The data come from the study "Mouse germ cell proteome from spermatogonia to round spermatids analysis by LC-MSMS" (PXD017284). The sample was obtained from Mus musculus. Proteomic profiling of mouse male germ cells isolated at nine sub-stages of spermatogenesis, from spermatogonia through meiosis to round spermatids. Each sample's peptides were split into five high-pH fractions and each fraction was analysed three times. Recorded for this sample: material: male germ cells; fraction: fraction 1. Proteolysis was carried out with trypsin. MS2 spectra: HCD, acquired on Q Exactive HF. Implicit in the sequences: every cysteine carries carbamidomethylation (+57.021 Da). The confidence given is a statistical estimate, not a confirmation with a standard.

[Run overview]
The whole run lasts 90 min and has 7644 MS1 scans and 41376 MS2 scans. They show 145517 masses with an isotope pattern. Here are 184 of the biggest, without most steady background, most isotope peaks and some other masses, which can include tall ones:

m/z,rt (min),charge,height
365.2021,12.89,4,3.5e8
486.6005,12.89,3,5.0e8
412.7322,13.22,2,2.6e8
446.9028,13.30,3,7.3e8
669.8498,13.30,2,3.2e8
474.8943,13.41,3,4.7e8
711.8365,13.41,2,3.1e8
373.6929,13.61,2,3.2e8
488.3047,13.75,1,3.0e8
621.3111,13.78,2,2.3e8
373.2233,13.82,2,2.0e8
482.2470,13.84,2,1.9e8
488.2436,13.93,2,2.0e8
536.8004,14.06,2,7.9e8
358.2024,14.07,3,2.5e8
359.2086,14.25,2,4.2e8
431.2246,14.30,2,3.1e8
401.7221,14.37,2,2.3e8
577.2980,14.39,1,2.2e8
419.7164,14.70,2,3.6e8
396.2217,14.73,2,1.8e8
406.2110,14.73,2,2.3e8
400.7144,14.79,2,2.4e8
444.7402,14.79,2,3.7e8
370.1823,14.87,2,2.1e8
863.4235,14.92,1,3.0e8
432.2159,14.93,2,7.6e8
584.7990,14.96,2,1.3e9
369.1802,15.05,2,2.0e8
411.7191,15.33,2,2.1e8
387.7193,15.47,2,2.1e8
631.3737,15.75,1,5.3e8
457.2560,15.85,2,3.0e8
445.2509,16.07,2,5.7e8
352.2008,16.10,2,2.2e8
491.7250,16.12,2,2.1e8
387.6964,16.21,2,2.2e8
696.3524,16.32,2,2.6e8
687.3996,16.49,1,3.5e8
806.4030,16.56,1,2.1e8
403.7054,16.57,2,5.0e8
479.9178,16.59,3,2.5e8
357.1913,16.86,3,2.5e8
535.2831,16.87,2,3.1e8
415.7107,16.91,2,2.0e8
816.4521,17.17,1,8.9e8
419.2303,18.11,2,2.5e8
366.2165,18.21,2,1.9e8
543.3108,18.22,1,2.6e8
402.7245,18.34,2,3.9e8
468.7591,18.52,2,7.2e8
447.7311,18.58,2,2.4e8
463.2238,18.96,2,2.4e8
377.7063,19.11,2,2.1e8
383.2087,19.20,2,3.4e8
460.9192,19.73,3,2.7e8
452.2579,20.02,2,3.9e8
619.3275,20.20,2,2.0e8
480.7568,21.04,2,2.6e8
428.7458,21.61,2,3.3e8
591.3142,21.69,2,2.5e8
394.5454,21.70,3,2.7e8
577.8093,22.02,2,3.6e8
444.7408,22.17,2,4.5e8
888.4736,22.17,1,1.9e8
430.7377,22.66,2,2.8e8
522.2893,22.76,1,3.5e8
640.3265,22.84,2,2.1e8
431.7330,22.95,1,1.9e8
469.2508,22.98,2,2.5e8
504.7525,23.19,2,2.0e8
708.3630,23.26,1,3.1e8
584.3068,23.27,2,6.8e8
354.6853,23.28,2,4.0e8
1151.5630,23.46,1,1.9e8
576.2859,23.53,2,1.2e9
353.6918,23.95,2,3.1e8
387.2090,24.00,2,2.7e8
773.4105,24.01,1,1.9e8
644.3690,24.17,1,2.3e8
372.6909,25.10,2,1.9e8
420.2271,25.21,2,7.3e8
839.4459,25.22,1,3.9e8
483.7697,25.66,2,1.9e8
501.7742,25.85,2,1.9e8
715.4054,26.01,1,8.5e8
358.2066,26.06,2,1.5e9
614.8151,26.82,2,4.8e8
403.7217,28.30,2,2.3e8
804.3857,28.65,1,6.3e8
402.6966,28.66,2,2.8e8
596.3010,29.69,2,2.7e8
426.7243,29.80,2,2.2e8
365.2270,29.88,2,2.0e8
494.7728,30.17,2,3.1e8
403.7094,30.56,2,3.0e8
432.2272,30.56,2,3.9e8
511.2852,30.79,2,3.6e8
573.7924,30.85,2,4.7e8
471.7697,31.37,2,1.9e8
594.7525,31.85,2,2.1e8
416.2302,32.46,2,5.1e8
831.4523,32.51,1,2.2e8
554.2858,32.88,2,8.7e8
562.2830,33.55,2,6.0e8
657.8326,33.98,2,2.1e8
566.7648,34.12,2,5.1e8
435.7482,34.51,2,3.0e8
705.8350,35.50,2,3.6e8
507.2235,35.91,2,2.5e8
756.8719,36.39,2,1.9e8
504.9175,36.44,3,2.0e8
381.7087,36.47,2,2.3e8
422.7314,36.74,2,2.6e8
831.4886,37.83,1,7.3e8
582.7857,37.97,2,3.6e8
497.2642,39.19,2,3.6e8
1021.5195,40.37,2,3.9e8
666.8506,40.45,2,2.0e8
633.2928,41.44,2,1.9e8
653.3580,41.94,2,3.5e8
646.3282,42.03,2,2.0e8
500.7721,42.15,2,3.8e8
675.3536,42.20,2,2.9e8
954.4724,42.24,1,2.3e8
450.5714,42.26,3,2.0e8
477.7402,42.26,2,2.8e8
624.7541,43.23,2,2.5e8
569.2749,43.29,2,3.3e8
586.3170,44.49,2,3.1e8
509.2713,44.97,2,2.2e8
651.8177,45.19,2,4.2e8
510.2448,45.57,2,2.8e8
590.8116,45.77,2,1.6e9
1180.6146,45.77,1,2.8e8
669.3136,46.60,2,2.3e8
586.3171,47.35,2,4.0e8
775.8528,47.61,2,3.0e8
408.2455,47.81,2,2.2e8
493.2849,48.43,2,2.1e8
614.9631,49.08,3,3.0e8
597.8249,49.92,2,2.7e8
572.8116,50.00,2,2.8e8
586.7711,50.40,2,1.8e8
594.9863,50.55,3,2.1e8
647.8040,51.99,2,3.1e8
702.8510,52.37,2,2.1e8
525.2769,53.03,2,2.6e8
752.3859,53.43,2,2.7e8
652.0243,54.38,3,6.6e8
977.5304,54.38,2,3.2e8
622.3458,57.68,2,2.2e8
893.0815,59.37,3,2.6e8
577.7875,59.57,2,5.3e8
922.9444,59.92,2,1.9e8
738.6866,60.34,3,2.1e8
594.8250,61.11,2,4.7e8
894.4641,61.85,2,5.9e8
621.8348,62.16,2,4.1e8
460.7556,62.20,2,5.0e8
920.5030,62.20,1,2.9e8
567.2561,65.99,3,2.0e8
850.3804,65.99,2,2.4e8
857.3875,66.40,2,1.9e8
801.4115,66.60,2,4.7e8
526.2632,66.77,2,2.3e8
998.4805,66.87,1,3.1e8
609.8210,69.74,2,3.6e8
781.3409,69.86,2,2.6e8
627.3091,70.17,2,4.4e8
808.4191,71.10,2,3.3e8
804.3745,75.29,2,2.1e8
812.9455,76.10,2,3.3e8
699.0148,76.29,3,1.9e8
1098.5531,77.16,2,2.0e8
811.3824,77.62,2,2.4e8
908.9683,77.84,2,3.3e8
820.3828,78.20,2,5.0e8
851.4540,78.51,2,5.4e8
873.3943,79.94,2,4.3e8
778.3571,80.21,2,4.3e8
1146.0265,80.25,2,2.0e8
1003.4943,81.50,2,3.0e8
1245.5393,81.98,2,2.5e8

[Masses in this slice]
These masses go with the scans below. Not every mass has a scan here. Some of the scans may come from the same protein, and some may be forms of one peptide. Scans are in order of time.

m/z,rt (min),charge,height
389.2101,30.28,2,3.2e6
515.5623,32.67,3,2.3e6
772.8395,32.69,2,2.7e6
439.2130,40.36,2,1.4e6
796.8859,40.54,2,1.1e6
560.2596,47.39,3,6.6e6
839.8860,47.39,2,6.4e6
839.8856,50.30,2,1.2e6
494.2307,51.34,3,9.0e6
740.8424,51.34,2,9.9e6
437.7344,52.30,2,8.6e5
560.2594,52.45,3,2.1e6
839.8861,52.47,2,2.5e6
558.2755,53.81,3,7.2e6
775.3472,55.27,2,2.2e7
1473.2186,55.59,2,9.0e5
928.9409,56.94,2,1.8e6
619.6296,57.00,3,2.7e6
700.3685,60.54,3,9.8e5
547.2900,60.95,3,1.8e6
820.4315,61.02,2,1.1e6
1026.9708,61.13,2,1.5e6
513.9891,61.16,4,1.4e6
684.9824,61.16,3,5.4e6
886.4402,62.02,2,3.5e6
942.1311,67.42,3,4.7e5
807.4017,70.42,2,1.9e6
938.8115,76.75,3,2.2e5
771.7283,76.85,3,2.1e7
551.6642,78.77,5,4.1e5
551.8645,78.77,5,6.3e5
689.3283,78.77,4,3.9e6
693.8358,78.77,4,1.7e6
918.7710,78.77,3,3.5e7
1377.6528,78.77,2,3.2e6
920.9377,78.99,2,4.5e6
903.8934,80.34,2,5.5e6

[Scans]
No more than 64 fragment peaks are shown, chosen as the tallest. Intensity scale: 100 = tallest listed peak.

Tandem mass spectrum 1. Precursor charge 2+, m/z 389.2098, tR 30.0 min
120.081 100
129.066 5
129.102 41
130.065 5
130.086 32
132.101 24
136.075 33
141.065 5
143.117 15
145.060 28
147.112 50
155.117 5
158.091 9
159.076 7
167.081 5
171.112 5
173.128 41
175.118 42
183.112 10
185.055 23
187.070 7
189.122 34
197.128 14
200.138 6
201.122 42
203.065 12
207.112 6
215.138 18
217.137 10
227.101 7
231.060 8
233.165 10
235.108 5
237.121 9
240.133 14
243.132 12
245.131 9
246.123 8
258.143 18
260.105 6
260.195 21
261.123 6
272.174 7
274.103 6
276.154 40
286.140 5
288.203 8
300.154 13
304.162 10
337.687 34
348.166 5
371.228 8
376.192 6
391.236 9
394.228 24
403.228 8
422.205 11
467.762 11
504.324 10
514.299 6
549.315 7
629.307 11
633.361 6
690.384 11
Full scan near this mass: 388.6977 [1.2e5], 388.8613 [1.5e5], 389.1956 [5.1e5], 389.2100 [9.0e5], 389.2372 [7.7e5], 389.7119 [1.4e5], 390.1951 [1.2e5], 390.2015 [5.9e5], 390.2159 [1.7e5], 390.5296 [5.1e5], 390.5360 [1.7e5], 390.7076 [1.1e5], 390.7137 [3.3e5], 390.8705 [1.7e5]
Best hit: SGELMIK (99%)
Peak labels:
- 129.102: y1-H2O
- 130.086: y1-NH3
- 145.060: b2
- 147.112: y1
- 260.195: y2
- 274.103: b3
- 391.236: y3
- 504.324: y4
- 633.361: y5
- 690.384: y6

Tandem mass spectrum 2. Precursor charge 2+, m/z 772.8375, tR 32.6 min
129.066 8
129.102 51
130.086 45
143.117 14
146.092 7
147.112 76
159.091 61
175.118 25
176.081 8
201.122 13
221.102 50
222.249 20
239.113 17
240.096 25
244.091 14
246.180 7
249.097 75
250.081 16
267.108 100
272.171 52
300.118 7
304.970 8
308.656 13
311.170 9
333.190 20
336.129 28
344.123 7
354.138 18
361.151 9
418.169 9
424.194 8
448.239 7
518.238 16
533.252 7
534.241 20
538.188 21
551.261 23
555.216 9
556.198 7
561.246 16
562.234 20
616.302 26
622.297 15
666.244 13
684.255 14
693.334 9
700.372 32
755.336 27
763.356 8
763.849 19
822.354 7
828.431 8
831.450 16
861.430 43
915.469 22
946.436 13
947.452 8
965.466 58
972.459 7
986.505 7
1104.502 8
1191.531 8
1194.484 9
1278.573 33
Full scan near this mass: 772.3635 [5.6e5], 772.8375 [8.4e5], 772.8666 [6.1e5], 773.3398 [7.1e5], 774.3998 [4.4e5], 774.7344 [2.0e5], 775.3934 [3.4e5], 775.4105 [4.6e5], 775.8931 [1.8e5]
Best hit: EHSSDQPAAASMWK (99%)
Peak labels:
- 129.102: y1-H2O
- 130.086: y1-NH3
- 147.112: y1
- 159.091: imm(W)
- 239.113: a2
- 244.091: internal DQ
- 249.097: b2-H2O
- 267.108: b2
- 311.170: internal PAAA
- 333.190: y2
- 336.129: b3-H2O
- 354.138: b3
- 361.151: internal AASM
- 533.252: y4-H2O
- 534.241: y4-NH3
- 538.188: b5-H2O
- 551.261: y4
- 556.198: b5
- 622.297: y5
- 666.244: b6-H2O
- 684.255: b6
- 693.334: y6
- 861.430: y8
- 972.459: y9-NH3
- 1104.502: y10
- 1191.531: y11
- 1194.484: b12-H2O
- 1278.573: y12

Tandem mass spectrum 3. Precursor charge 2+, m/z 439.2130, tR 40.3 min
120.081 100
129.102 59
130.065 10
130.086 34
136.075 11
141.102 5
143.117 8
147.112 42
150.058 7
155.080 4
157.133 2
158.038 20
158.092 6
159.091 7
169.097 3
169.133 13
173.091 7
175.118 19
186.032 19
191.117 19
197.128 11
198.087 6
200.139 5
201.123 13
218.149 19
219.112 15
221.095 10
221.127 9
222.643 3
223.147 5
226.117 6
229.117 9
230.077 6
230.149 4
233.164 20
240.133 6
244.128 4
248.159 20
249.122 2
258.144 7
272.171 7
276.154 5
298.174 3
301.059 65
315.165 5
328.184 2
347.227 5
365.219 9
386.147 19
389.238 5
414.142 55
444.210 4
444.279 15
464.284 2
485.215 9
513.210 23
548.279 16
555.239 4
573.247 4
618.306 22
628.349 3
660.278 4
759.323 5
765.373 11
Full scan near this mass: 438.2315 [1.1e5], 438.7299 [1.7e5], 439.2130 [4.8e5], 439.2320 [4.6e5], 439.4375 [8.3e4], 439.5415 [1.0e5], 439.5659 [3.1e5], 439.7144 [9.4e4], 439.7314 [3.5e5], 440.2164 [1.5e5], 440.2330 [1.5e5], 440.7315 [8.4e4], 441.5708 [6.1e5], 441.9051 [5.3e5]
Best hit: KAEDESAK (70%)
Peak labels:
- 129.102: y1-H2O
- 130.086: y1-NH3
- 147.112: y1
- 200.139: b2
- 201.123: y2-NH3
- 218.149: y2
- 444.210: b4
- 555.239: b5-H2O
- 573.247: b5
- 660.278: b6

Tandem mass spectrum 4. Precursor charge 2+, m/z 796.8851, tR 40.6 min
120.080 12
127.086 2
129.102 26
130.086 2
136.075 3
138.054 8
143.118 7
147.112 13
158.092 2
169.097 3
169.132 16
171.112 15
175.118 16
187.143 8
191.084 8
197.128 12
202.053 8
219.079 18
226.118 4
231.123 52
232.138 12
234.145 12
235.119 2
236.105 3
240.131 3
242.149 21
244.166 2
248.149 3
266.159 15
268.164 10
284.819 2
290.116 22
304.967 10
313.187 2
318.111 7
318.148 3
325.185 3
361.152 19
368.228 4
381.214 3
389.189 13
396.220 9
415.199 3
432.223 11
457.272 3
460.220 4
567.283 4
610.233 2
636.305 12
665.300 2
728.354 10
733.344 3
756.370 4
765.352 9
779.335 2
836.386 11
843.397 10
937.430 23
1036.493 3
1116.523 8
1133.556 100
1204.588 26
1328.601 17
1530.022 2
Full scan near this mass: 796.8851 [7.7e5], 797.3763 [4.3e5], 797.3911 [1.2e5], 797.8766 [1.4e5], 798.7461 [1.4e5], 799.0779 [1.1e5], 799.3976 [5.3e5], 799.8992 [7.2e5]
Best hit: VAAM[+15.9949]APVTAEGFQER (99%)
Peak labels:
- 120.080: imm(F)
- 143.118: a2
- 158.092: y1-NH3
- 169.097: internal AP
- 169.132: internal PV-CO
- 171.112: b2
- 175.118: y1
- 191.084: internal AM[+15.9949]-CO
- 197.128: internal PV
- 219.079: internal AM[+15.9949]
- 242.149: b3
- 268.164: internal APV
- 290.116: internal AAM[+15.9949]
- 325.185: b4-CH4SO
- 361.152: internal AAM[+15.9949]A
- 389.189: b4
- 396.220: b5-CH4SO
- 415.199: y3-NH3
- 432.223: y3
- 460.220: b5
- 567.283: y10++
- 636.305: y5
- 765.352: y6
- 836.386: y7
- 937.430: y8
- 1036.493: y9
- 1116.523: y10-NH3
- 1133.556: y10
- 1204.588: y11

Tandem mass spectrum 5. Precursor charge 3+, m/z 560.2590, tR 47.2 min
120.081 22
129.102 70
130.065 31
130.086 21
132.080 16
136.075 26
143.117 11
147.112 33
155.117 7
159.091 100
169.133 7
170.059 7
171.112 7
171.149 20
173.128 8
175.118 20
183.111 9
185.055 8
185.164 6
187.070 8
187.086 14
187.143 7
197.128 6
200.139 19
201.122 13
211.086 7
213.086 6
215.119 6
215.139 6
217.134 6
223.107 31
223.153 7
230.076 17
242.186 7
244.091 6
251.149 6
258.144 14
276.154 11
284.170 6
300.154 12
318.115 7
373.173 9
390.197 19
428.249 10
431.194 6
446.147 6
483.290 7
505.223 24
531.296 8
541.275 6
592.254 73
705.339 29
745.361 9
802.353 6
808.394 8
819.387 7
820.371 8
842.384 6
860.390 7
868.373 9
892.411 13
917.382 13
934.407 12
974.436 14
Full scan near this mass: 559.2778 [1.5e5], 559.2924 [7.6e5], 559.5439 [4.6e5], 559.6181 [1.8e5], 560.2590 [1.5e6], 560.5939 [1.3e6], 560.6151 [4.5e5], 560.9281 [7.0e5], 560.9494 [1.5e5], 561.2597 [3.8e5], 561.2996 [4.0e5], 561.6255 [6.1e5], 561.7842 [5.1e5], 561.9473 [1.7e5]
Best hit: KLGEMWN[+0.9840]NLSDNEK (85%) or KLGEMWNN[+0.9840]LSDNEK (15%)
Localization is not certain.
Peak labels (best match):
- 129.102: y1-H2O
- 130.086: y1-NH3
- 143.117: internal LG-CO
- 147.112: y1
- 159.091: imm(W)
- 171.112: internal LG
- 173.128: internal LS-CO
- 183.111: internal LS-H2O
- 187.070: internal GE
- 187.086: y3-NH3++
- 201.122: internal LS
- 230.076: internal N[+0.9840]N
- 242.186: b2
- 244.091: internal NE
- 258.144: y2-H2O
- 276.154: y2
- 300.154: internal LGE
- 373.173: y3-NH3
- 390.197: y3
- 428.249: b4
- 431.194: internal LGEM
- 446.147: internal SDNE
- 505.223: y4
- 541.275: b5-H2O
- 592.254: y5
- 705.339: y6
- 745.361: b6
- 802.353: y7-NH3
- 819.387: y7
- 842.384: b7-H2O
- 860.390: b7
- 917.382: y8-NH3
- 934.407: y8
- 974.436: b8

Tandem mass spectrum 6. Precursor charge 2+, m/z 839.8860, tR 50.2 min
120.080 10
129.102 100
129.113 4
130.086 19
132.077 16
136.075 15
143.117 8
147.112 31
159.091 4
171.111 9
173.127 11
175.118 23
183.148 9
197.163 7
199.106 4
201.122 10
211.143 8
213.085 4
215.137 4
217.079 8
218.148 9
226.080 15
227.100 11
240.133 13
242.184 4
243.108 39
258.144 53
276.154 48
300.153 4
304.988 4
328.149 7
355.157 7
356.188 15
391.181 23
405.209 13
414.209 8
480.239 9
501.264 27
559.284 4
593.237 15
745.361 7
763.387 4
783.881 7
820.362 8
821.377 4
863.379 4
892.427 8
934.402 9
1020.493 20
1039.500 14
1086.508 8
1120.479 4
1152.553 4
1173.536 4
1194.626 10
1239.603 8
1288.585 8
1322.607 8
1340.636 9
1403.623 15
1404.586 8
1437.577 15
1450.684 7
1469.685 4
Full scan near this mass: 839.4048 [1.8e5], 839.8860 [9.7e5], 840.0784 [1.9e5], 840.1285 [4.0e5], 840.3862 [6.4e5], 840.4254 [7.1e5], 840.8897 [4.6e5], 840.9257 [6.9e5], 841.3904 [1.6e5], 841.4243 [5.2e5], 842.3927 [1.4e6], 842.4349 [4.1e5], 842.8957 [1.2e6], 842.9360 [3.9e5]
The same neutral mass as scan 5, in a different charge state, but 3 min later. A modification may sit on another residue here, which would move the fragments between the two sites. Recurring here: that scan's b2, b6, y1, y2 and y8.
Best hit: KLGEMWNNLSDN[+0.9840]EK (99%)
Peak labels:
- 129.102: y1-H2O
- 130.086: y1-NH3
- 147.112: y1
- 159.091: imm(W)
- 242.184: b2
- 258.144: y2-H2O
- 276.154: y2
- 300.153: internal LGE
- 391.181: y3
- 559.284: b5
- 593.237: y5
- 745.361: b6
- 820.362: y7
- 934.402: y8
- 1120.479: y9
- 1288.585: b11
- 1403.623: b12
- 1437.577: y12

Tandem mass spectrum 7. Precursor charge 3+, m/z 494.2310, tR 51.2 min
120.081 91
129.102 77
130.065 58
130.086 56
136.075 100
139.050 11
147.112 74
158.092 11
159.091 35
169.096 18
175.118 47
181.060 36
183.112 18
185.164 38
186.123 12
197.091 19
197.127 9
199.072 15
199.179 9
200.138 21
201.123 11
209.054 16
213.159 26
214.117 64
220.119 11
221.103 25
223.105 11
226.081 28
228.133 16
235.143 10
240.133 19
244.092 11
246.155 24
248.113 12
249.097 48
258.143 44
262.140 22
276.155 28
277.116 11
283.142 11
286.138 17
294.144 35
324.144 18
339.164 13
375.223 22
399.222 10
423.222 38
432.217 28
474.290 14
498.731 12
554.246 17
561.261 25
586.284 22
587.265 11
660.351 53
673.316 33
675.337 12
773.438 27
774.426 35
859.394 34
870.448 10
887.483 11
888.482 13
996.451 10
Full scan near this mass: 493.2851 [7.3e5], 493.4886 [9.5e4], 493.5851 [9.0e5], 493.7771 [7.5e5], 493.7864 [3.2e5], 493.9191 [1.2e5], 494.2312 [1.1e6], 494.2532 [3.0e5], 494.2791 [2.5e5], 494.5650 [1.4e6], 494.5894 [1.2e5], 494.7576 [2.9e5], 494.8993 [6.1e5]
Best hit: ENLQHWSYFEK (99%)
Peak labels:
- 120.081: imm(F)
- 129.102: y1-H2O
- 130.086: y1-NH3
- 136.075: imm(Y)
- 147.112: y1
- 159.091: imm(W)
- 226.081: b2-H2O
- 244.092: b2
- 258.143: y2-H2O
- 276.155: y2
- 339.164: b3-H2O
- 423.222: y3
- 498.731: y7++
- 554.246: y8-NH3++
- 586.284: y4
- 673.316: y5
- 859.394: y6
- 996.451: y7

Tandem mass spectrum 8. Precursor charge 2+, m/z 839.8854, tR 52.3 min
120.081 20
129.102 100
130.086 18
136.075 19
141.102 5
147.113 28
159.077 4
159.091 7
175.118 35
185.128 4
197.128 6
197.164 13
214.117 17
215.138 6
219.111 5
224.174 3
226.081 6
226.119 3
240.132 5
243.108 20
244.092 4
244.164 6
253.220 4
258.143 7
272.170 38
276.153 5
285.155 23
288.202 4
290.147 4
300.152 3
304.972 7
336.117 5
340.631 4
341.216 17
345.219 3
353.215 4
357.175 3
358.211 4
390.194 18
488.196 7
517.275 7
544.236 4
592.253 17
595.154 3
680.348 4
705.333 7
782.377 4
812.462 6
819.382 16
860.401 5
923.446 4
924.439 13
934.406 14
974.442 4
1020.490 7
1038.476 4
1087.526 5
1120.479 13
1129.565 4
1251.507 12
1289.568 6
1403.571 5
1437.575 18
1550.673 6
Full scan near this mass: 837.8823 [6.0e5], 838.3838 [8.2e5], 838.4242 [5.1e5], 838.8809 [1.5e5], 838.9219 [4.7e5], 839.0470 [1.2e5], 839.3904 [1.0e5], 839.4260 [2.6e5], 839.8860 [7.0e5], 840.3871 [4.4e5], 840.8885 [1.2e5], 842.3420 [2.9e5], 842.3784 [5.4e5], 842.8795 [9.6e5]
Same neutral mass as scan 5, in a different charge state, but 5 min later. The peaks in common include that scan's b8, y1, y2, y3, y5, y6, y7 and y8.
Best hit: KLGEMWN[+0.9840]NLSDNEK (98%)
Peak labels:
- 129.102: y1-H2O
- 130.086: y1-NH3
- 147.113: y1
- 159.091: imm(W)
- 224.174: b2-H2O
- 258.143: y2-H2O
- 276.153: y2
- 300.152: internal LGE
- 390.194: y3
- 488.196: y4-NH3
- 592.253: y5
- 705.333: y6
- 819.382: y7
- 860.401: b7
- 934.406: y8
- 974.442: b8
- 1087.526: b9
- 1120.479: y9
- 1251.507: y10
- 1289.568: b11
- 1437.575: y12
- 1550.673: y13

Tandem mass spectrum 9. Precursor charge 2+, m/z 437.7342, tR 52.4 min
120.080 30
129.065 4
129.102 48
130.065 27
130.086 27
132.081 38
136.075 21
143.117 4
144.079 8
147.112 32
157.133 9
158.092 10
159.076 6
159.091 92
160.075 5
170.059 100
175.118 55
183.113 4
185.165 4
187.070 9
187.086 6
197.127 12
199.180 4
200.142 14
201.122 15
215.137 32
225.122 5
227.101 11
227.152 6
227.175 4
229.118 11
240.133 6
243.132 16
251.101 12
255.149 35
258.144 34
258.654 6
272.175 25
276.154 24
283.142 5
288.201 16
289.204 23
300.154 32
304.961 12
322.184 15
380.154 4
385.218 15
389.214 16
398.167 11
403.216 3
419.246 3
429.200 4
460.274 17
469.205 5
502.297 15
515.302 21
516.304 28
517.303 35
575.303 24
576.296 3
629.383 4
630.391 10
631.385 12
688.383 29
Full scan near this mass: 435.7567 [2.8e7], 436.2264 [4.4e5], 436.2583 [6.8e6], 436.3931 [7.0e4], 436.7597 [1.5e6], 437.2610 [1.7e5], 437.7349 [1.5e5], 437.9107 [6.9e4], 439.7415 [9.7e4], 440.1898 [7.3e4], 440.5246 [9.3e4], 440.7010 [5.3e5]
Best hit: WLDALEK (99%)
Peak labels:
- 129.102: y1-H2O
- 130.086: y1-NH3
- 147.112: y1
- 159.091: imm(W)
- 258.144: y2-H2O
- 272.175: a2
- 276.154: y2
- 300.154: internal LDA
- 460.274: y4
- 575.303: y5
- 688.383: y6

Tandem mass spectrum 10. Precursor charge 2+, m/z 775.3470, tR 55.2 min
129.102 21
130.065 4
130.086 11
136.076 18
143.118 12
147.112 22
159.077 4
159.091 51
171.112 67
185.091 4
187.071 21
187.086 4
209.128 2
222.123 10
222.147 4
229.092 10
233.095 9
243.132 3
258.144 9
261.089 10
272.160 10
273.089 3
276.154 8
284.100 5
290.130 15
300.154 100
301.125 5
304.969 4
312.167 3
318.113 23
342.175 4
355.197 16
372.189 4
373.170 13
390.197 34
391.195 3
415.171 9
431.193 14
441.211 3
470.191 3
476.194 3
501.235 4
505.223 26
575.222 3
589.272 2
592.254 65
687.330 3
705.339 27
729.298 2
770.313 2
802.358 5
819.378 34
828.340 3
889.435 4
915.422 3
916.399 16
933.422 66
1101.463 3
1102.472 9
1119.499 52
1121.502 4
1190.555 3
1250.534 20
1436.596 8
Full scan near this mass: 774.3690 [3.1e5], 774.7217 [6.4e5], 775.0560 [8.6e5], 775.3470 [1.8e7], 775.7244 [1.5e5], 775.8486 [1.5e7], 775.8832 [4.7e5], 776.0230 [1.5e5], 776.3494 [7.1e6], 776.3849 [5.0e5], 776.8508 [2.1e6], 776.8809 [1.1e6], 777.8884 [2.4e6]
Against scan 5, the neutral mass is about 129.08 Da lighter. Recurring here: scan 5's y1, y2, y3, y4, y5, y6 and y7.
Best hit: LGEMWNNLSDNEK (99%)
Peak labels:
- 129.102: y1-H2O
- 130.086: y1-NH3
- 143.118: a2
- 147.112: y1
- 159.077: internal GE-CO
- 159.091: imm(W)
- 171.112: b2
- 187.071: internal GE
- 229.092: internal NN
- 233.095: internal EM-CO
- 258.144: y2-H2O
- 261.089: internal EM
- 272.160: a3
- 276.154: y2
- 300.154: b3
- 301.125: internal WN
- 318.113: internal GEM
- 342.175: internal NNL
- 372.189: y3-H2O
- 373.170: y3-NH3
- 390.197: y3
- 415.171: internal WNN
- 431.193: b4
- 505.223: y4
- 575.222: y5-NH3
- 592.254: y5
- 687.330: y6-H2O
- 705.339: y6
- 802.358: y7-NH3
- 819.378: y7
- 916.399: y8-NH3
- 933.422: y8
- 1102.472: y9-NH3
- 1119.499: y9
- 1250.534: y10
- 1436.596: y12

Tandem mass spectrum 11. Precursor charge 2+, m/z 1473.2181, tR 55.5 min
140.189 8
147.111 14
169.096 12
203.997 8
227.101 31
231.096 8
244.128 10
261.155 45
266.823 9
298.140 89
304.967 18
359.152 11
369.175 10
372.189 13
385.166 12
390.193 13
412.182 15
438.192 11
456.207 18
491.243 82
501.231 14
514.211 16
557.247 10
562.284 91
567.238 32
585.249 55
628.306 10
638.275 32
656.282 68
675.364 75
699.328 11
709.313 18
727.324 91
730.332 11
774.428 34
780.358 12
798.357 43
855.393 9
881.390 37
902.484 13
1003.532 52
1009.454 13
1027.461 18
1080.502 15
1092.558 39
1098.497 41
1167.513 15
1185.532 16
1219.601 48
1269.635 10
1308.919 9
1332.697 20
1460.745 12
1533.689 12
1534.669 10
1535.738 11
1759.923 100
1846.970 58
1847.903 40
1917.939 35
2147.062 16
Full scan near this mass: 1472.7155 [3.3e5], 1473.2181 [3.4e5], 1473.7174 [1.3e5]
Best hit: APEASEAAATQASPTTQLSETQVLATENK at M+1 (99%)
Peak labels:
- 147.111: y1
- 169.096: b2
- 227.101: internal PE
- 231.096: internal ET
- 244.128: y2-NH3
- 261.155: y2
- 298.140: b3
- 359.152: internal ETQ
- 369.175: b4
- 372.189: y3-H2O
- 390.193: y3
- 438.192: b5-H2O
- 456.207: b5
- 491.243: y4
- 514.211: internal PEASE
- 562.284: y5
- 567.238: b6-H2O
- 585.249: b6
- 638.275: b7-H2O
- 656.282: b7
- 675.364: y6
- 699.328: a8
- 709.313: b8-H2O
- 727.324: b8
- 774.428: y7
- 780.358: b9-H2O
- 798.357: b9
- 881.390: b10-H2O
- 902.484: y8
- 1003.532: y9
- 1009.454: b11-H2O
- 1027.461: b11
- 1080.502: b12-H2O
- 1098.497: b12
- 1167.513: b13-H2O
- 1185.532: b13
- 1219.601: y11
- 1332.697: y12
- 1460.745: y13
- 1759.923: y16
- 1917.939: y18
- 2147.062: y20

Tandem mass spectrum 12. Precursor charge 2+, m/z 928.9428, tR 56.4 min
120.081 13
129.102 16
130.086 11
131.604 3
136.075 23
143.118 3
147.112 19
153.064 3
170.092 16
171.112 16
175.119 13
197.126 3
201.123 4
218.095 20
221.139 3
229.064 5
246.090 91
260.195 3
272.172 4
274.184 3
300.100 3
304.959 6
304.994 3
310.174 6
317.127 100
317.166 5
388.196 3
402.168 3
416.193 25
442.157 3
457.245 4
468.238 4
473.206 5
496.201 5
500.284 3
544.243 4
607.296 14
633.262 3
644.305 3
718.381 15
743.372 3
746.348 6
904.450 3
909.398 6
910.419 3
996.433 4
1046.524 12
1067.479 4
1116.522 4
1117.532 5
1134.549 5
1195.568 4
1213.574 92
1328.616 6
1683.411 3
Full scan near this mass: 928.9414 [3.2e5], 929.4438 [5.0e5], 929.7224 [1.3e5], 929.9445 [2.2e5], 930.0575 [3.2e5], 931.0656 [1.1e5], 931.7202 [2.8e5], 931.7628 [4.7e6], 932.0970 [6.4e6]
Best hit: NMAVLDPPDADHLYSAK (99%)
Peak labels:
- 129.102: y1-H2O
- 130.086: y1-NH3
- 136.075: imm(Y)
- 143.118: internal AV-CO
- 147.112: y1
- 171.112: internal AV
- 201.123: y2-NH3
- 218.095: a2
- 229.064: b2-NH3
- 246.090: b2
- 300.100: b3-NH3
- 317.127: b3
- 388.196: a4
- 416.193: b4
- 468.238: y4
- 496.201: internal PPDAD
- 607.296: y11++
- 633.262: internal PPDADH
- 644.305: b6
- 718.381: y6
- 904.450: y8
- 1116.522: y10
- 1117.532: y10 M+1
- 1195.568: y11-H2O
- 1213.574: y11
- 1328.616: y12

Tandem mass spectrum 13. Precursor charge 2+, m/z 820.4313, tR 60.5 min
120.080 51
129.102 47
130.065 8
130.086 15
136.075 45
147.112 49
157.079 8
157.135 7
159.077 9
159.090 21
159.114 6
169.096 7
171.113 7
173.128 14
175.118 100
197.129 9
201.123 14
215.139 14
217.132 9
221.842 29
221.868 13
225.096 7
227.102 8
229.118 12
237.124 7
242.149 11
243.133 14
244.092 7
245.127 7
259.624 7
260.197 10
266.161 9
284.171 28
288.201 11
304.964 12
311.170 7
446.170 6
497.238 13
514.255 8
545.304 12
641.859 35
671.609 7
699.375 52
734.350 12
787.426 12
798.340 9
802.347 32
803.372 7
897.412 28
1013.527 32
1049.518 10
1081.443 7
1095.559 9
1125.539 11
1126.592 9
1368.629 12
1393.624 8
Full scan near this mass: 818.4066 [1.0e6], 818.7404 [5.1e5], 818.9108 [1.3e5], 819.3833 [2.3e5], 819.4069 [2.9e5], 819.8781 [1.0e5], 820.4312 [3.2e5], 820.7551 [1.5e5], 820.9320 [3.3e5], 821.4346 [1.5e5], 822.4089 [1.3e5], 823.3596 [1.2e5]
Best hit: IEDRIPELEQLER (99%)
Peak labels:
- 175.118: y1
- 215.139: a2
- 243.133: b2
- 497.238: b4-NH3
- 514.255: b4
- 545.304: y4
- 641.859: y10++
- 699.375: y11++
- 787.426: y6
- 1013.527: y8
- 1095.559: b9
- 1126.592: y9

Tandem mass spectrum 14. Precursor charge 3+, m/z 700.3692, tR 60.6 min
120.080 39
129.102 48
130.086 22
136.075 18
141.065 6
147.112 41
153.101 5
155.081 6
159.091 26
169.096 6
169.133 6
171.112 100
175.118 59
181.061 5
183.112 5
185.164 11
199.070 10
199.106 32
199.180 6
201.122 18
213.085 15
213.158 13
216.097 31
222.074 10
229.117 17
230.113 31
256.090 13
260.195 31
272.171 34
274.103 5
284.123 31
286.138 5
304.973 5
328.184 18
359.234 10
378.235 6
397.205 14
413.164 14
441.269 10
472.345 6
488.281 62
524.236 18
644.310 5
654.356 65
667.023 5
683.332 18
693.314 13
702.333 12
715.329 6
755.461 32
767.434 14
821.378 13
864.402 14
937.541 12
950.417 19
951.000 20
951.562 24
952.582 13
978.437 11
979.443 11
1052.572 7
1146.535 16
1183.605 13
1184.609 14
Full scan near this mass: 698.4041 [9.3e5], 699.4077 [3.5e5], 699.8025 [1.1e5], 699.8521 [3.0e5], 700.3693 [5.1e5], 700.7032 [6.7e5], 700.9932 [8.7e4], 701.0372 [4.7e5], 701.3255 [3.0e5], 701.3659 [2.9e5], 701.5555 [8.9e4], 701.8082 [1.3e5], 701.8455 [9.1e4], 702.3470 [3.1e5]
Best hit: TPPDTELHQEPVPADLVLK (90%)
Peak labels:
- 129.102: y1-H2O
- 130.086: y1-NH3
- 147.112: y1
- 171.112: a2
- 199.106: b2
- 260.195: y2
- 284.123: internal PAD
- 328.184: internal DLV
- 378.235: y7++
- 397.205: internal PADL
- 441.269: internal DLVL
- 472.345: y4
- 693.314: internal PDTELH
- 755.461: y7
- 951.000: y17++

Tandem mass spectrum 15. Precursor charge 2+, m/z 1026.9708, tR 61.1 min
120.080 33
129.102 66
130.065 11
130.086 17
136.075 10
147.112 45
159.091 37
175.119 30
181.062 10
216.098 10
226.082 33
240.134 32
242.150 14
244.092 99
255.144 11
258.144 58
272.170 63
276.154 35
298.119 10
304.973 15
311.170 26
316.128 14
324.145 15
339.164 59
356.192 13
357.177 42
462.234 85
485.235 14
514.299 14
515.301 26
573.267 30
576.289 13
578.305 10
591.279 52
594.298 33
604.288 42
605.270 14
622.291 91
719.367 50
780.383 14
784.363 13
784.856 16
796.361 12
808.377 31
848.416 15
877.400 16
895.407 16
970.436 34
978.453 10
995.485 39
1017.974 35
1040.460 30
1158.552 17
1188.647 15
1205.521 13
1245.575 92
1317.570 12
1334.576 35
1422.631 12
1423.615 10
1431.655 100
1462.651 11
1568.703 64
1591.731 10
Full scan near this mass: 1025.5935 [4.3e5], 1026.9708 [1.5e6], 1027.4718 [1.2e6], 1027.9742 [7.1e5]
Against scan 7, the neutral mass is about 572.26 Da heavier. Shared peaks include that scan's b2, y1 and y2. Moved by the same mass: scan 7's y3 to 995.485 (y7 here), y4 to 1158.552 (y8 here), y5 to 1245.575 (y9 here), y6 to 1431.655 (y10 here), y7 to 1568.703 (y11 here).
Best hit: ENLQHWSYFEKEWEK (99%)
Peak labels:
- 120.080: imm(F)
- 129.102: y1-H2O
- 130.086: y1-NH3
- 136.075: imm(Y)
- 147.112: y1
- 159.091: imm(W)
- 216.098: a2
- 226.082: b2-H2O
- 242.150: internal LQ
- 244.092: b2
- 258.144: y2-H2O
- 276.154: y2
- 298.119: internal EW-H2O
- 316.128: internal EW
- 324.145: internal HW
- 339.164: b3-H2O
- 356.192: internal NLQ
- 357.177: b3
- 462.234: y3
- 485.235: b4
- 573.267: y4-H2O
- 591.279: y4
- 594.298: a5
- 604.288: b5-H2O
- 605.270: b5-NH3
- 622.291: b5
- 719.367: y5
- 784.856: y11++
- 796.361: b12++
- 808.377: b6
- 848.416: y6
- 877.400: b7-H2O
- 895.407: b7
- 978.453: y7-NH3
- 995.485: y7
- 1017.974: precursor-H2O++
- 1040.460: b8-H2O
- 1158.552: y8
- 1205.521: b9
- 1245.575: y9
- 1317.570: b10-NH3
- 1334.576: b10
- 1431.655: y10
- 1462.651: b11
- 1568.703: y11
- 1591.731: b12

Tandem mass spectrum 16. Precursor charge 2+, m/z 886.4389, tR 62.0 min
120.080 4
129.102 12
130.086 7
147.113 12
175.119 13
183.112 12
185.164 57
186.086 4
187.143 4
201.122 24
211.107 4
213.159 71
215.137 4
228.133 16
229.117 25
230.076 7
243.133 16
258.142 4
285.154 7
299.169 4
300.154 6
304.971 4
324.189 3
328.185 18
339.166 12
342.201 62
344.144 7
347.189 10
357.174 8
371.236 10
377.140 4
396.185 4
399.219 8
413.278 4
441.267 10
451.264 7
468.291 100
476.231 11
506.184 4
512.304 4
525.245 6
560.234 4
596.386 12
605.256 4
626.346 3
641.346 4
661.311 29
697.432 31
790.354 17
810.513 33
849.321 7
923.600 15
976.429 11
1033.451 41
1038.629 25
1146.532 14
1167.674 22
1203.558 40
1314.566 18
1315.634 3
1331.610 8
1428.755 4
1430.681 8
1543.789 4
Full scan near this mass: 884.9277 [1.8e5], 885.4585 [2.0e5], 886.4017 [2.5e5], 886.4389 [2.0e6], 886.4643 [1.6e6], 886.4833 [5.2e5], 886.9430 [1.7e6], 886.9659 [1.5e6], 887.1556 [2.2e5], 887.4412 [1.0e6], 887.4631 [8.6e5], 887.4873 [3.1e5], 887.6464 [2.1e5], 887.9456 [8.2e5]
Best hit: VLEVQGLGWEGQEAEK (99%)
Peak labels:
- 129.102: y1-H2O
- 130.086: y1-NH3
- 147.113: y1
- 185.164: a2
- 186.086: internal QG
- 213.159: b2
- 215.137: internal LE-CO
- 228.133: internal VQ
- 243.133: internal LE
- 258.142: y2-H2O
- 285.154: internal VQG
- 299.169: internal QGL
- 324.189: b3-H2O
- 339.166: internal EVQ-H2O
- 342.201: b3
- 347.189: y3
- 357.174: internal EVQ
- 441.267: b4
- 476.231: y4
- 626.346: b6
- 661.311: y6
- 790.354: y7
- 976.429: y8
- 1033.451: y9
- 1146.532: y10
- 1203.558: y11
- 1331.610: y12
- 1430.681: y13
Likely also present: VEDNFEDIITKPPVR, 2+, precursor 886.46. Ions: y1 175.119, b2 229.117, b3 344.144, y3 371.236, y4 468.291, y5 596.386, b5 605.256, y6 697.432, y7 810.513, b7 849.321, y8 923.600, y9 1038.629

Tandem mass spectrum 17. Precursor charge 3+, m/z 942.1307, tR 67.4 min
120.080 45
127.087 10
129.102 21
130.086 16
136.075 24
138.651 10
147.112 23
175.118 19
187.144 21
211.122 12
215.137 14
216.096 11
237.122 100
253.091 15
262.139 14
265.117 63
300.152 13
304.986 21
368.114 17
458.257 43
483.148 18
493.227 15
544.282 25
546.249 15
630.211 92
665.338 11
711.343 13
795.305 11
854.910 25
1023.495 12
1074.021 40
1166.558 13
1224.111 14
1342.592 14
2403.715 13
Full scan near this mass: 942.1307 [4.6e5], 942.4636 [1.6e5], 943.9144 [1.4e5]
Best hit: TYLDALTHTVPLRPAGAEEEDQSGPR at M+1 (90%)
Peak labels:
- 136.075: imm(Y)
- 175.118: y1
- 187.144: internal LT-CO
- 215.137: internal LT
- 216.096: internal QS
- 237.122: a2
- 265.117: b2
- 300.152: internal LDA
- 493.227: b4
- 544.282: y5
- 546.249: b5-H2O
- 854.910: y16++
- 1023.495: y19++
- 1074.021: y20++

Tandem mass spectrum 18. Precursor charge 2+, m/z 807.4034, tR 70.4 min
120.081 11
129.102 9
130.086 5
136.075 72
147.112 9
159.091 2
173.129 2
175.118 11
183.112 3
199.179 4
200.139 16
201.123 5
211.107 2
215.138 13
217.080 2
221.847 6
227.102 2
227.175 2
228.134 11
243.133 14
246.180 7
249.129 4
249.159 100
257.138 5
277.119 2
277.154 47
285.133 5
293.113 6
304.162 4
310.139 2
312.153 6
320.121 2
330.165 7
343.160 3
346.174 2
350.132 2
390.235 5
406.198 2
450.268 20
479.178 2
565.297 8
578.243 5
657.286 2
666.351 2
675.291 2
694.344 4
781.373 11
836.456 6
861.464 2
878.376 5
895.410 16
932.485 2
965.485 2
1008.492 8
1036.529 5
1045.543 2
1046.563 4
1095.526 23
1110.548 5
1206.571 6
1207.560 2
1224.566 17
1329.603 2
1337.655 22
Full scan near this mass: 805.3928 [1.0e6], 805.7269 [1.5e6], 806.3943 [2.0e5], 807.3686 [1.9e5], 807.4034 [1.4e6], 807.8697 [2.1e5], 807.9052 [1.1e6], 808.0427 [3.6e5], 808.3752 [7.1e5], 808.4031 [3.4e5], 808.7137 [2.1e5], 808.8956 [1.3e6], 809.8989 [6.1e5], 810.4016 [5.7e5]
Best hit: YILESLNSEDGFVK (99%)
Peak labels:
- 120.081: imm(F)
- 129.102: y1-H2O
- 130.086: y1-NH3
- 136.075: imm(Y)
- 147.112: y1
- 173.129: internal SL-CO
- 183.112: internal SL-H2O
- 199.179: internal IL-CO
- 200.139: internal LN-CO
- 201.123: internal SL
- 215.138: internal LE-CO
- 217.080: internal ES
- 227.175: internal IL
- 228.134: internal LN
- 243.133: internal LE
- 246.180: y2
- 249.159: a2
- 277.154: b2
- 304.162: internal GFV
- 312.153: internal LES-H2O
- 320.121: internal DGF
- 330.165: internal LES
- 390.235: b3
- 450.268: y4
- 565.297: y5
- 694.344: y6
- 781.373: y7
- 878.376: y8-NH3
- 895.410: y8
- 1008.492: y9
- 1095.526: y10
- 1206.571: y11-H2O
- 1207.560: y11-NH3
- 1224.566: y11
- 1337.655: y12

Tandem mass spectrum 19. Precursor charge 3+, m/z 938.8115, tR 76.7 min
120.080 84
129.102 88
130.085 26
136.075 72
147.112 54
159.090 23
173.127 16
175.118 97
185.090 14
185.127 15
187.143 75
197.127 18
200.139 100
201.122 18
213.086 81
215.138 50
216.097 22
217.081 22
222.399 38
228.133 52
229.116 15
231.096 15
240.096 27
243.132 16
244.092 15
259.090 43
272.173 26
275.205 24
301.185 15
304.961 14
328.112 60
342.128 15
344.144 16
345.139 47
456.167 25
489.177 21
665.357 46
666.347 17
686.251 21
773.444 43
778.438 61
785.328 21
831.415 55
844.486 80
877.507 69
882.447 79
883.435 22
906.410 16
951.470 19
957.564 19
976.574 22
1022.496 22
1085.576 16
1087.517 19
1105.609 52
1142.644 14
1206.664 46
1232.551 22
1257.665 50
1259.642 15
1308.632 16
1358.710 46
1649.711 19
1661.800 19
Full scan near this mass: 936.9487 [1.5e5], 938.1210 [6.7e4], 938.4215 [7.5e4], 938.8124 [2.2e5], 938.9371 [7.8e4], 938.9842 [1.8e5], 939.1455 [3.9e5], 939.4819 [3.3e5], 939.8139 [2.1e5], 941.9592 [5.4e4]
Best hit: ETEEIKDLEQQLTDGQIAANEALKK (90%)
Peak labels:
- 129.102: y1-H2O
- 130.085: y1-NH3
- 147.112: y1
- 213.086: b2-H2O
- 231.096: b2
- 275.205: y2
- 342.128: b3-H2O
- 489.177: b4
- 773.444: y7
- 844.486: y8
- 957.564: y9
- 1087.517: b9
- 1142.644: y11
- 1257.665: y12
- 1358.710: y13

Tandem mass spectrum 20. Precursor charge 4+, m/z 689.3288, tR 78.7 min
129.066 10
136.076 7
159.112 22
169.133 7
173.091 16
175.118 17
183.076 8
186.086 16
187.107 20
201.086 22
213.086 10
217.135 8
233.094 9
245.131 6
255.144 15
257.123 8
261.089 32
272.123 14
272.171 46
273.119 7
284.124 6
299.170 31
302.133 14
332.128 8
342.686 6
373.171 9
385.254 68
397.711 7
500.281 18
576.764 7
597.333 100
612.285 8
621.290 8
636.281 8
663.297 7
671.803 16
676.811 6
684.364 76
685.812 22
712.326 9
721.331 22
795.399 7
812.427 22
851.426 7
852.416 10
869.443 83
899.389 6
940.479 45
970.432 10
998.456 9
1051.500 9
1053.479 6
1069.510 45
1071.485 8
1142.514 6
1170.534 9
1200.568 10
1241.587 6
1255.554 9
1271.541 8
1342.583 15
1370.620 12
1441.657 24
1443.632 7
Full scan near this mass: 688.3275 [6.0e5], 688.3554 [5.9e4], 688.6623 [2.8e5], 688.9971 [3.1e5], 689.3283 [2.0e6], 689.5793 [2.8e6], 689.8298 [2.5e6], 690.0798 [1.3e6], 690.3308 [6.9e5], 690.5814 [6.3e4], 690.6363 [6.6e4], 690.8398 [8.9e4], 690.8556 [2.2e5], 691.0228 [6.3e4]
Best hit: VSDDTVMHLATAEALMEAGQSPDLPR (99%)
Peak labels:
- 129.066: internal AG
- 159.112: a2
- 173.091: internal AT
- 175.118: y1
- 183.076: internal AE-H2O
- 186.086: internal GQ
- 187.107: b2
- 201.086: internal AE
- 213.086: internal PD
- 217.135: internal LM-CO
- 233.094: internal ME-CO
- 245.131: internal LM
- 255.144: y2-NH3
- 257.123: internal AGQ
- 261.089: internal ME
- 272.123: internal AEA
- 272.171: y2
- 273.119: internal GQS
- 284.124: b3-H2O
- 299.170: y5++
- 302.133: b3
- 332.128: internal MEA
- 342.686: y6++
- 373.171: internal ATAE
- 385.254: y3
- 397.711: y7-H2O++
- 500.281: y4
- 576.764: b11-H2O++
- 597.333: y5
- 612.285: b12-H2O++
- 621.290: b12++
- 676.811: b13-H2O++
- 684.364: y6
- 685.812: b13++
- 712.326: b14-H2O++
- 721.331: b14++
- 795.399: y7-NH3
- 812.427: y7
- 851.426: y8-H2O
- 852.416: y8-NH3
- 869.443: y8
- 940.479: y9
- 998.456: b9
- 1170.534: b11
- 1200.568: y11
- 1241.587: b12
- 1370.620: b13
- 1441.657: b14

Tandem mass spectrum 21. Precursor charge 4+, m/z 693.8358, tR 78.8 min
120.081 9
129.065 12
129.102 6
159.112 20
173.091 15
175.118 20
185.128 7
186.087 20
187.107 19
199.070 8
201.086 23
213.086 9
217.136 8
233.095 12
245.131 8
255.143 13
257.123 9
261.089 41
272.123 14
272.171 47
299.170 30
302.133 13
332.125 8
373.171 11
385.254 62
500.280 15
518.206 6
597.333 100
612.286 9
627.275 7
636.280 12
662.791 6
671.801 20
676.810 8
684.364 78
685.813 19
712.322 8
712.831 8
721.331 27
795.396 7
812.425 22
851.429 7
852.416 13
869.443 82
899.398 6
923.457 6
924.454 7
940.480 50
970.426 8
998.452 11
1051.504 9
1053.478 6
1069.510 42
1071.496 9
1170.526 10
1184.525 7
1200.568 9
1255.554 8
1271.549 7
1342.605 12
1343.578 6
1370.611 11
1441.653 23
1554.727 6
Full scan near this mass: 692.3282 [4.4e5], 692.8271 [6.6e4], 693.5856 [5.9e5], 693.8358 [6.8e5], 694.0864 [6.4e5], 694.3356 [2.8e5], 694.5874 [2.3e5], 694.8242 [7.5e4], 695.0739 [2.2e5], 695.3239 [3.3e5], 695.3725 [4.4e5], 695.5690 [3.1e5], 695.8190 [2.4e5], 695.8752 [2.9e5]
Best hit: VSDDTVMHLATAEALM[+15.9949]EAGQSPDLPR at M+2 (90%)
Peak labels:
- 129.065: internal AG
- 159.112: a2
- 173.091: internal AT
- 175.118: y1
- 185.128: internal LA
- 186.087: internal GQ
- 187.107: b2
- 201.086: internal AE
- 213.086: internal PD
- 255.143: y2-NH3
- 257.123: internal AGQ
- 272.123: internal AEA
- 272.171: y2
- 299.170: y5++
- 302.133: b3
- 373.171: internal ATAE
- 385.254: y3
- 500.280: y4
- 518.206: b5
- 597.333: y5
- 612.286: b12-H2O++
- 676.810: b13-H2O++
- 684.364: y6
- 685.813: b13++
- 712.322: b14-H2O++
- 712.831: b14-H2O++ M+1
- 721.331: b14++
- 795.396: y7-NH3
- 812.425: y7
- 851.429: y8-H2O
- 852.416: y8-NH3
- 869.443: y8
- 923.457: y9-NH3
- 924.454: y9-NH3 M+1
- 940.480: y9
- 998.452: b9
- 1051.504: y10-H2O
- 1184.525: b23-H2O++
- 1370.611: b13
- 1441.653: b14
- 1554.727: b15

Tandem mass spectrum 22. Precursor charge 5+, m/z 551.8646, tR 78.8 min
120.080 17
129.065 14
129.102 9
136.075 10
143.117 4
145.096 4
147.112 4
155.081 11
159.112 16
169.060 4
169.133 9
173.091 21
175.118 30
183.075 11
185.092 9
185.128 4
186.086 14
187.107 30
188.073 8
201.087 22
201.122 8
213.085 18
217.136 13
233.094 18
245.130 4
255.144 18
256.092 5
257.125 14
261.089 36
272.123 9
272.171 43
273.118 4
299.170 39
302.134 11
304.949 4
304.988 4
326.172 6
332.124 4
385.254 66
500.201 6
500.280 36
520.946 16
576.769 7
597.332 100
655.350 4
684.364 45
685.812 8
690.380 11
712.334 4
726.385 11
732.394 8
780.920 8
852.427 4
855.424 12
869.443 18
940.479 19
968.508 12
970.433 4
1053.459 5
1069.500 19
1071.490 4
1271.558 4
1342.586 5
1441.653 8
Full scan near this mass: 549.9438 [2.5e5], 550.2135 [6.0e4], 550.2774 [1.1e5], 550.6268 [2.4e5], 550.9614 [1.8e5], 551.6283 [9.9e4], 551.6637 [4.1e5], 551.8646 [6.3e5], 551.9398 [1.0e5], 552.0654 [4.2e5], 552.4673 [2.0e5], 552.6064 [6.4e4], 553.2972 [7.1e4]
Best hit: VSDDTVMHLATAEALMEAGQSPDLPR at M+1 (99%)
Peak labels:
- 129.065: internal AG
- 145.096: internal AT-CO
- 155.081: internal AT-H2O
- 159.112: a2
- 173.091: internal AT
- 175.118: y1
- 183.075: internal AE-H2O
- 185.092: internal SP
- 185.128: internal LA
- 186.086: internal GQ
- 187.107: b2
- 201.087: internal AE
- 201.122: internal TV
- 213.085: internal PD
- 217.136: internal LM-CO
- 233.094: internal ME-CO
- 245.130: internal LM
- 255.144: y2-NH3
- 257.125: internal AGQ
- 261.089: internal ME
- 272.123: internal AEA
- 272.171: y2
- 273.118: internal GQS
- 299.170: y5++
- 302.134: b3
- 326.172: internal PDL
- 332.124: internal MEA
- 385.254: y3
- 500.201: b5-H2O
- 500.280: y4
- 576.769: b11-H2O++
- 597.332: y5
- 684.364: y6
- 685.812: b13++
- 869.443: y8
- 940.479: y9
- 1069.500: b10
- 1441.653: b14

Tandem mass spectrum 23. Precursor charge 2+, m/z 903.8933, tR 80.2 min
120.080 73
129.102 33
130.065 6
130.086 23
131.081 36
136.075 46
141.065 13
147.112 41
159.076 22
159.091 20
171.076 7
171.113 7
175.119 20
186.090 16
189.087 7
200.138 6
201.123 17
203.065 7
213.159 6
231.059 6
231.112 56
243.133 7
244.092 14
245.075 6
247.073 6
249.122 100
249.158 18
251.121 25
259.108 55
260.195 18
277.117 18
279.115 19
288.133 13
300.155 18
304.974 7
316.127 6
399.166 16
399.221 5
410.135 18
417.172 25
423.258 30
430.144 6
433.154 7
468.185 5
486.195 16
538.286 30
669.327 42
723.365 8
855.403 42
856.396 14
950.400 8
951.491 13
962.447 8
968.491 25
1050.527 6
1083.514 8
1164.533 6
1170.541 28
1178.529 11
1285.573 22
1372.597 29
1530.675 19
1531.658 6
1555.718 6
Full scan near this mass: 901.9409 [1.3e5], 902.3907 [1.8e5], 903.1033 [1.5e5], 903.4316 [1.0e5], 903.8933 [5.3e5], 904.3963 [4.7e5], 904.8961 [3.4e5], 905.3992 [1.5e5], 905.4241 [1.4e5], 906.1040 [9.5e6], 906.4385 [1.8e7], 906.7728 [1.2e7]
Best hit: EFGTSDSDLWMDYIK (99%)
Peak labels:
- 120.080: imm(F)
- 129.102: y1-H2O
- 130.086: y1-NH3
- 131.081: internal GT-CO
- 136.075: imm(Y)
- 141.065: internal GT-H2O
- 147.112: y1
- 159.076: internal GT
- 159.091: imm(W)
- 171.076: internal TS-H2O
- 189.087: internal TS
- 203.065: internal SD
- 247.073: internal MD
- 249.122: a2
- 259.108: b2-H2O
- 260.195: y2
- 277.117: b2
- 316.127: b3-H2O
- 410.135: internal MDY
- 417.172: b4-H2O
- 423.258: y3
- 433.154: internal WMD
- 538.286: y4
- 669.327: y5
- 855.403: y6
- 968.491: y7
- 1083.514: y8
- 1170.541: y9
- 1285.573: y10
- 1372.597: y11
- 1530.675: y13

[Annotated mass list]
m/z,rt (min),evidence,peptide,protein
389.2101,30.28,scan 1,SGELMIK,Fyco1
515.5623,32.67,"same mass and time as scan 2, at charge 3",EHSSDQPAAASMWK,Maea
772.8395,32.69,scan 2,EHSSDQPAAASMWK,Maea
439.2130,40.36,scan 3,KAEDESAK (uncertain),"a variant or close relative of Maea, if the peptide is right"
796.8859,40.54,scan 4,VAAM[+15.9949]APVTAEGFQER,Znf622
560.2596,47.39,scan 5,KLGEMWN[+0.9840]NLSDNEK (site uncertain),Hmgb3
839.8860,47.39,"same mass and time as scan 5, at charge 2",KLGEMWN[+0.9840]NLSDNEK (site uncertain),Hmgb3
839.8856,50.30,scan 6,KLGEMWNNLSDN[+0.9840]EK,Hmgb3
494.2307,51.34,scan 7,ENLQHWSYFEK,Adprh
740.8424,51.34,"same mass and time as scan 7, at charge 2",ENLQHWSYFEK,Adprh
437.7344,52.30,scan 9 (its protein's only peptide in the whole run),WLDALEK,Ino80b (rests on one peptide)
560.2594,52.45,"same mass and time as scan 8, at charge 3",KLGEMWN[+0.9840]NLSDNEK,Hmgb3
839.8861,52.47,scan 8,KLGEMWN[+0.9840]NLSDNEK,Hmgb3
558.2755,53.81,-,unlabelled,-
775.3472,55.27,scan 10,LGEMWNNLSDNEK,Hmgb3
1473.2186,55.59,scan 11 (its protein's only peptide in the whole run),APEASEAAATQASPTTQLSETQVLATENK at M+1,Maged2 (rests on one peptide)
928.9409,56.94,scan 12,NMAVLDPPDADHLYSAK,Ccar1
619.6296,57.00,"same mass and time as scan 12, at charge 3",NMAVLDPPDADHLYSAK,Ccar1
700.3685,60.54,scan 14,TPPDTELHQEPVPADLVLK,Fyco1
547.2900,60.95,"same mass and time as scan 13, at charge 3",IEDRIPELEQLER,Utp6
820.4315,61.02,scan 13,IEDRIPELEQLER,Utp6
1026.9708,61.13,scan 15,ENLQHWSYFEKEWEK,Adprh
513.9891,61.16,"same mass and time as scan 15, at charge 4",ENLQHWSYFEKEWEK,Adprh
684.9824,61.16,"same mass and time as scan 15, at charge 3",ENLQHWSYFEKEWEK,Adprh
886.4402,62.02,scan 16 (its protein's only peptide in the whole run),VLEVQGLGWEGQEAEK,Fbxl12 (rests on one peptide)
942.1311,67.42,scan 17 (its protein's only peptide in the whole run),TYLDALTHTVPLRPAGAEEEDQSGPR at M+1,Anks1a (rests on one peptide)
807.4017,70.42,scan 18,YILESLNSEDGFVK,Atr
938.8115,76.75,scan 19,ETEEIKDLEQQLTDGQIAANEALKK,Cntrl
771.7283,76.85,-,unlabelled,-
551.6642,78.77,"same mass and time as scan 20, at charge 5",VSDDTVMHLATAEALMEAGQSPDLPR,Adprh
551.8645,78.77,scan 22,VSDDTVMHLATAEALMEAGQSPDLPR at M+1,Adprh
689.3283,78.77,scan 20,VSDDTVMHLATAEALMEAGQSPDLPR,Adprh
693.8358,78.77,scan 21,VSDDTVMHLATAEALM[+15.9949]EAGQSPDLPR at M+2,Adprh
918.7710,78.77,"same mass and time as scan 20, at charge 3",VSDDTVMHLATAEALMEAGQSPDLPR,Adprh
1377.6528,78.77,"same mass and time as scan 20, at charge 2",VSDDTVMHLATAEALMEAGQSPDLPR,Adprh
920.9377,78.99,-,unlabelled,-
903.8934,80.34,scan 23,EFGTSDSDLWMDYIK,Utp6

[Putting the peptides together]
- Scans 1 and 14: 2 peptides of FYVE and coiled-coil domain-containing protein 1 (Fyco1, Q8VDC1). These scans cover residues 372-390 and 1302-1308 of its 1437 residues.
- Scans 5, 6, 8 and 10: 2 peptides of High mobility group protein B3 (Hmgb3, O54879). These scans cover residues 126-139 of its 200 residues.
- Scans 7, 15, 20, 21 and 22: 3 peptides of ADP-ribosylhydrolase ARH1 (Adprh, P54923). These scans cover residues 58-83 and 220-234 of its 362 residues.
- Scans 13 and 23: 2 peptides of U3 small nucleolar RNA-associated protein 6 homolog (Utp6, Q8VCY6). These scans cover residues 9-21 and 540-554 of its 597 residues.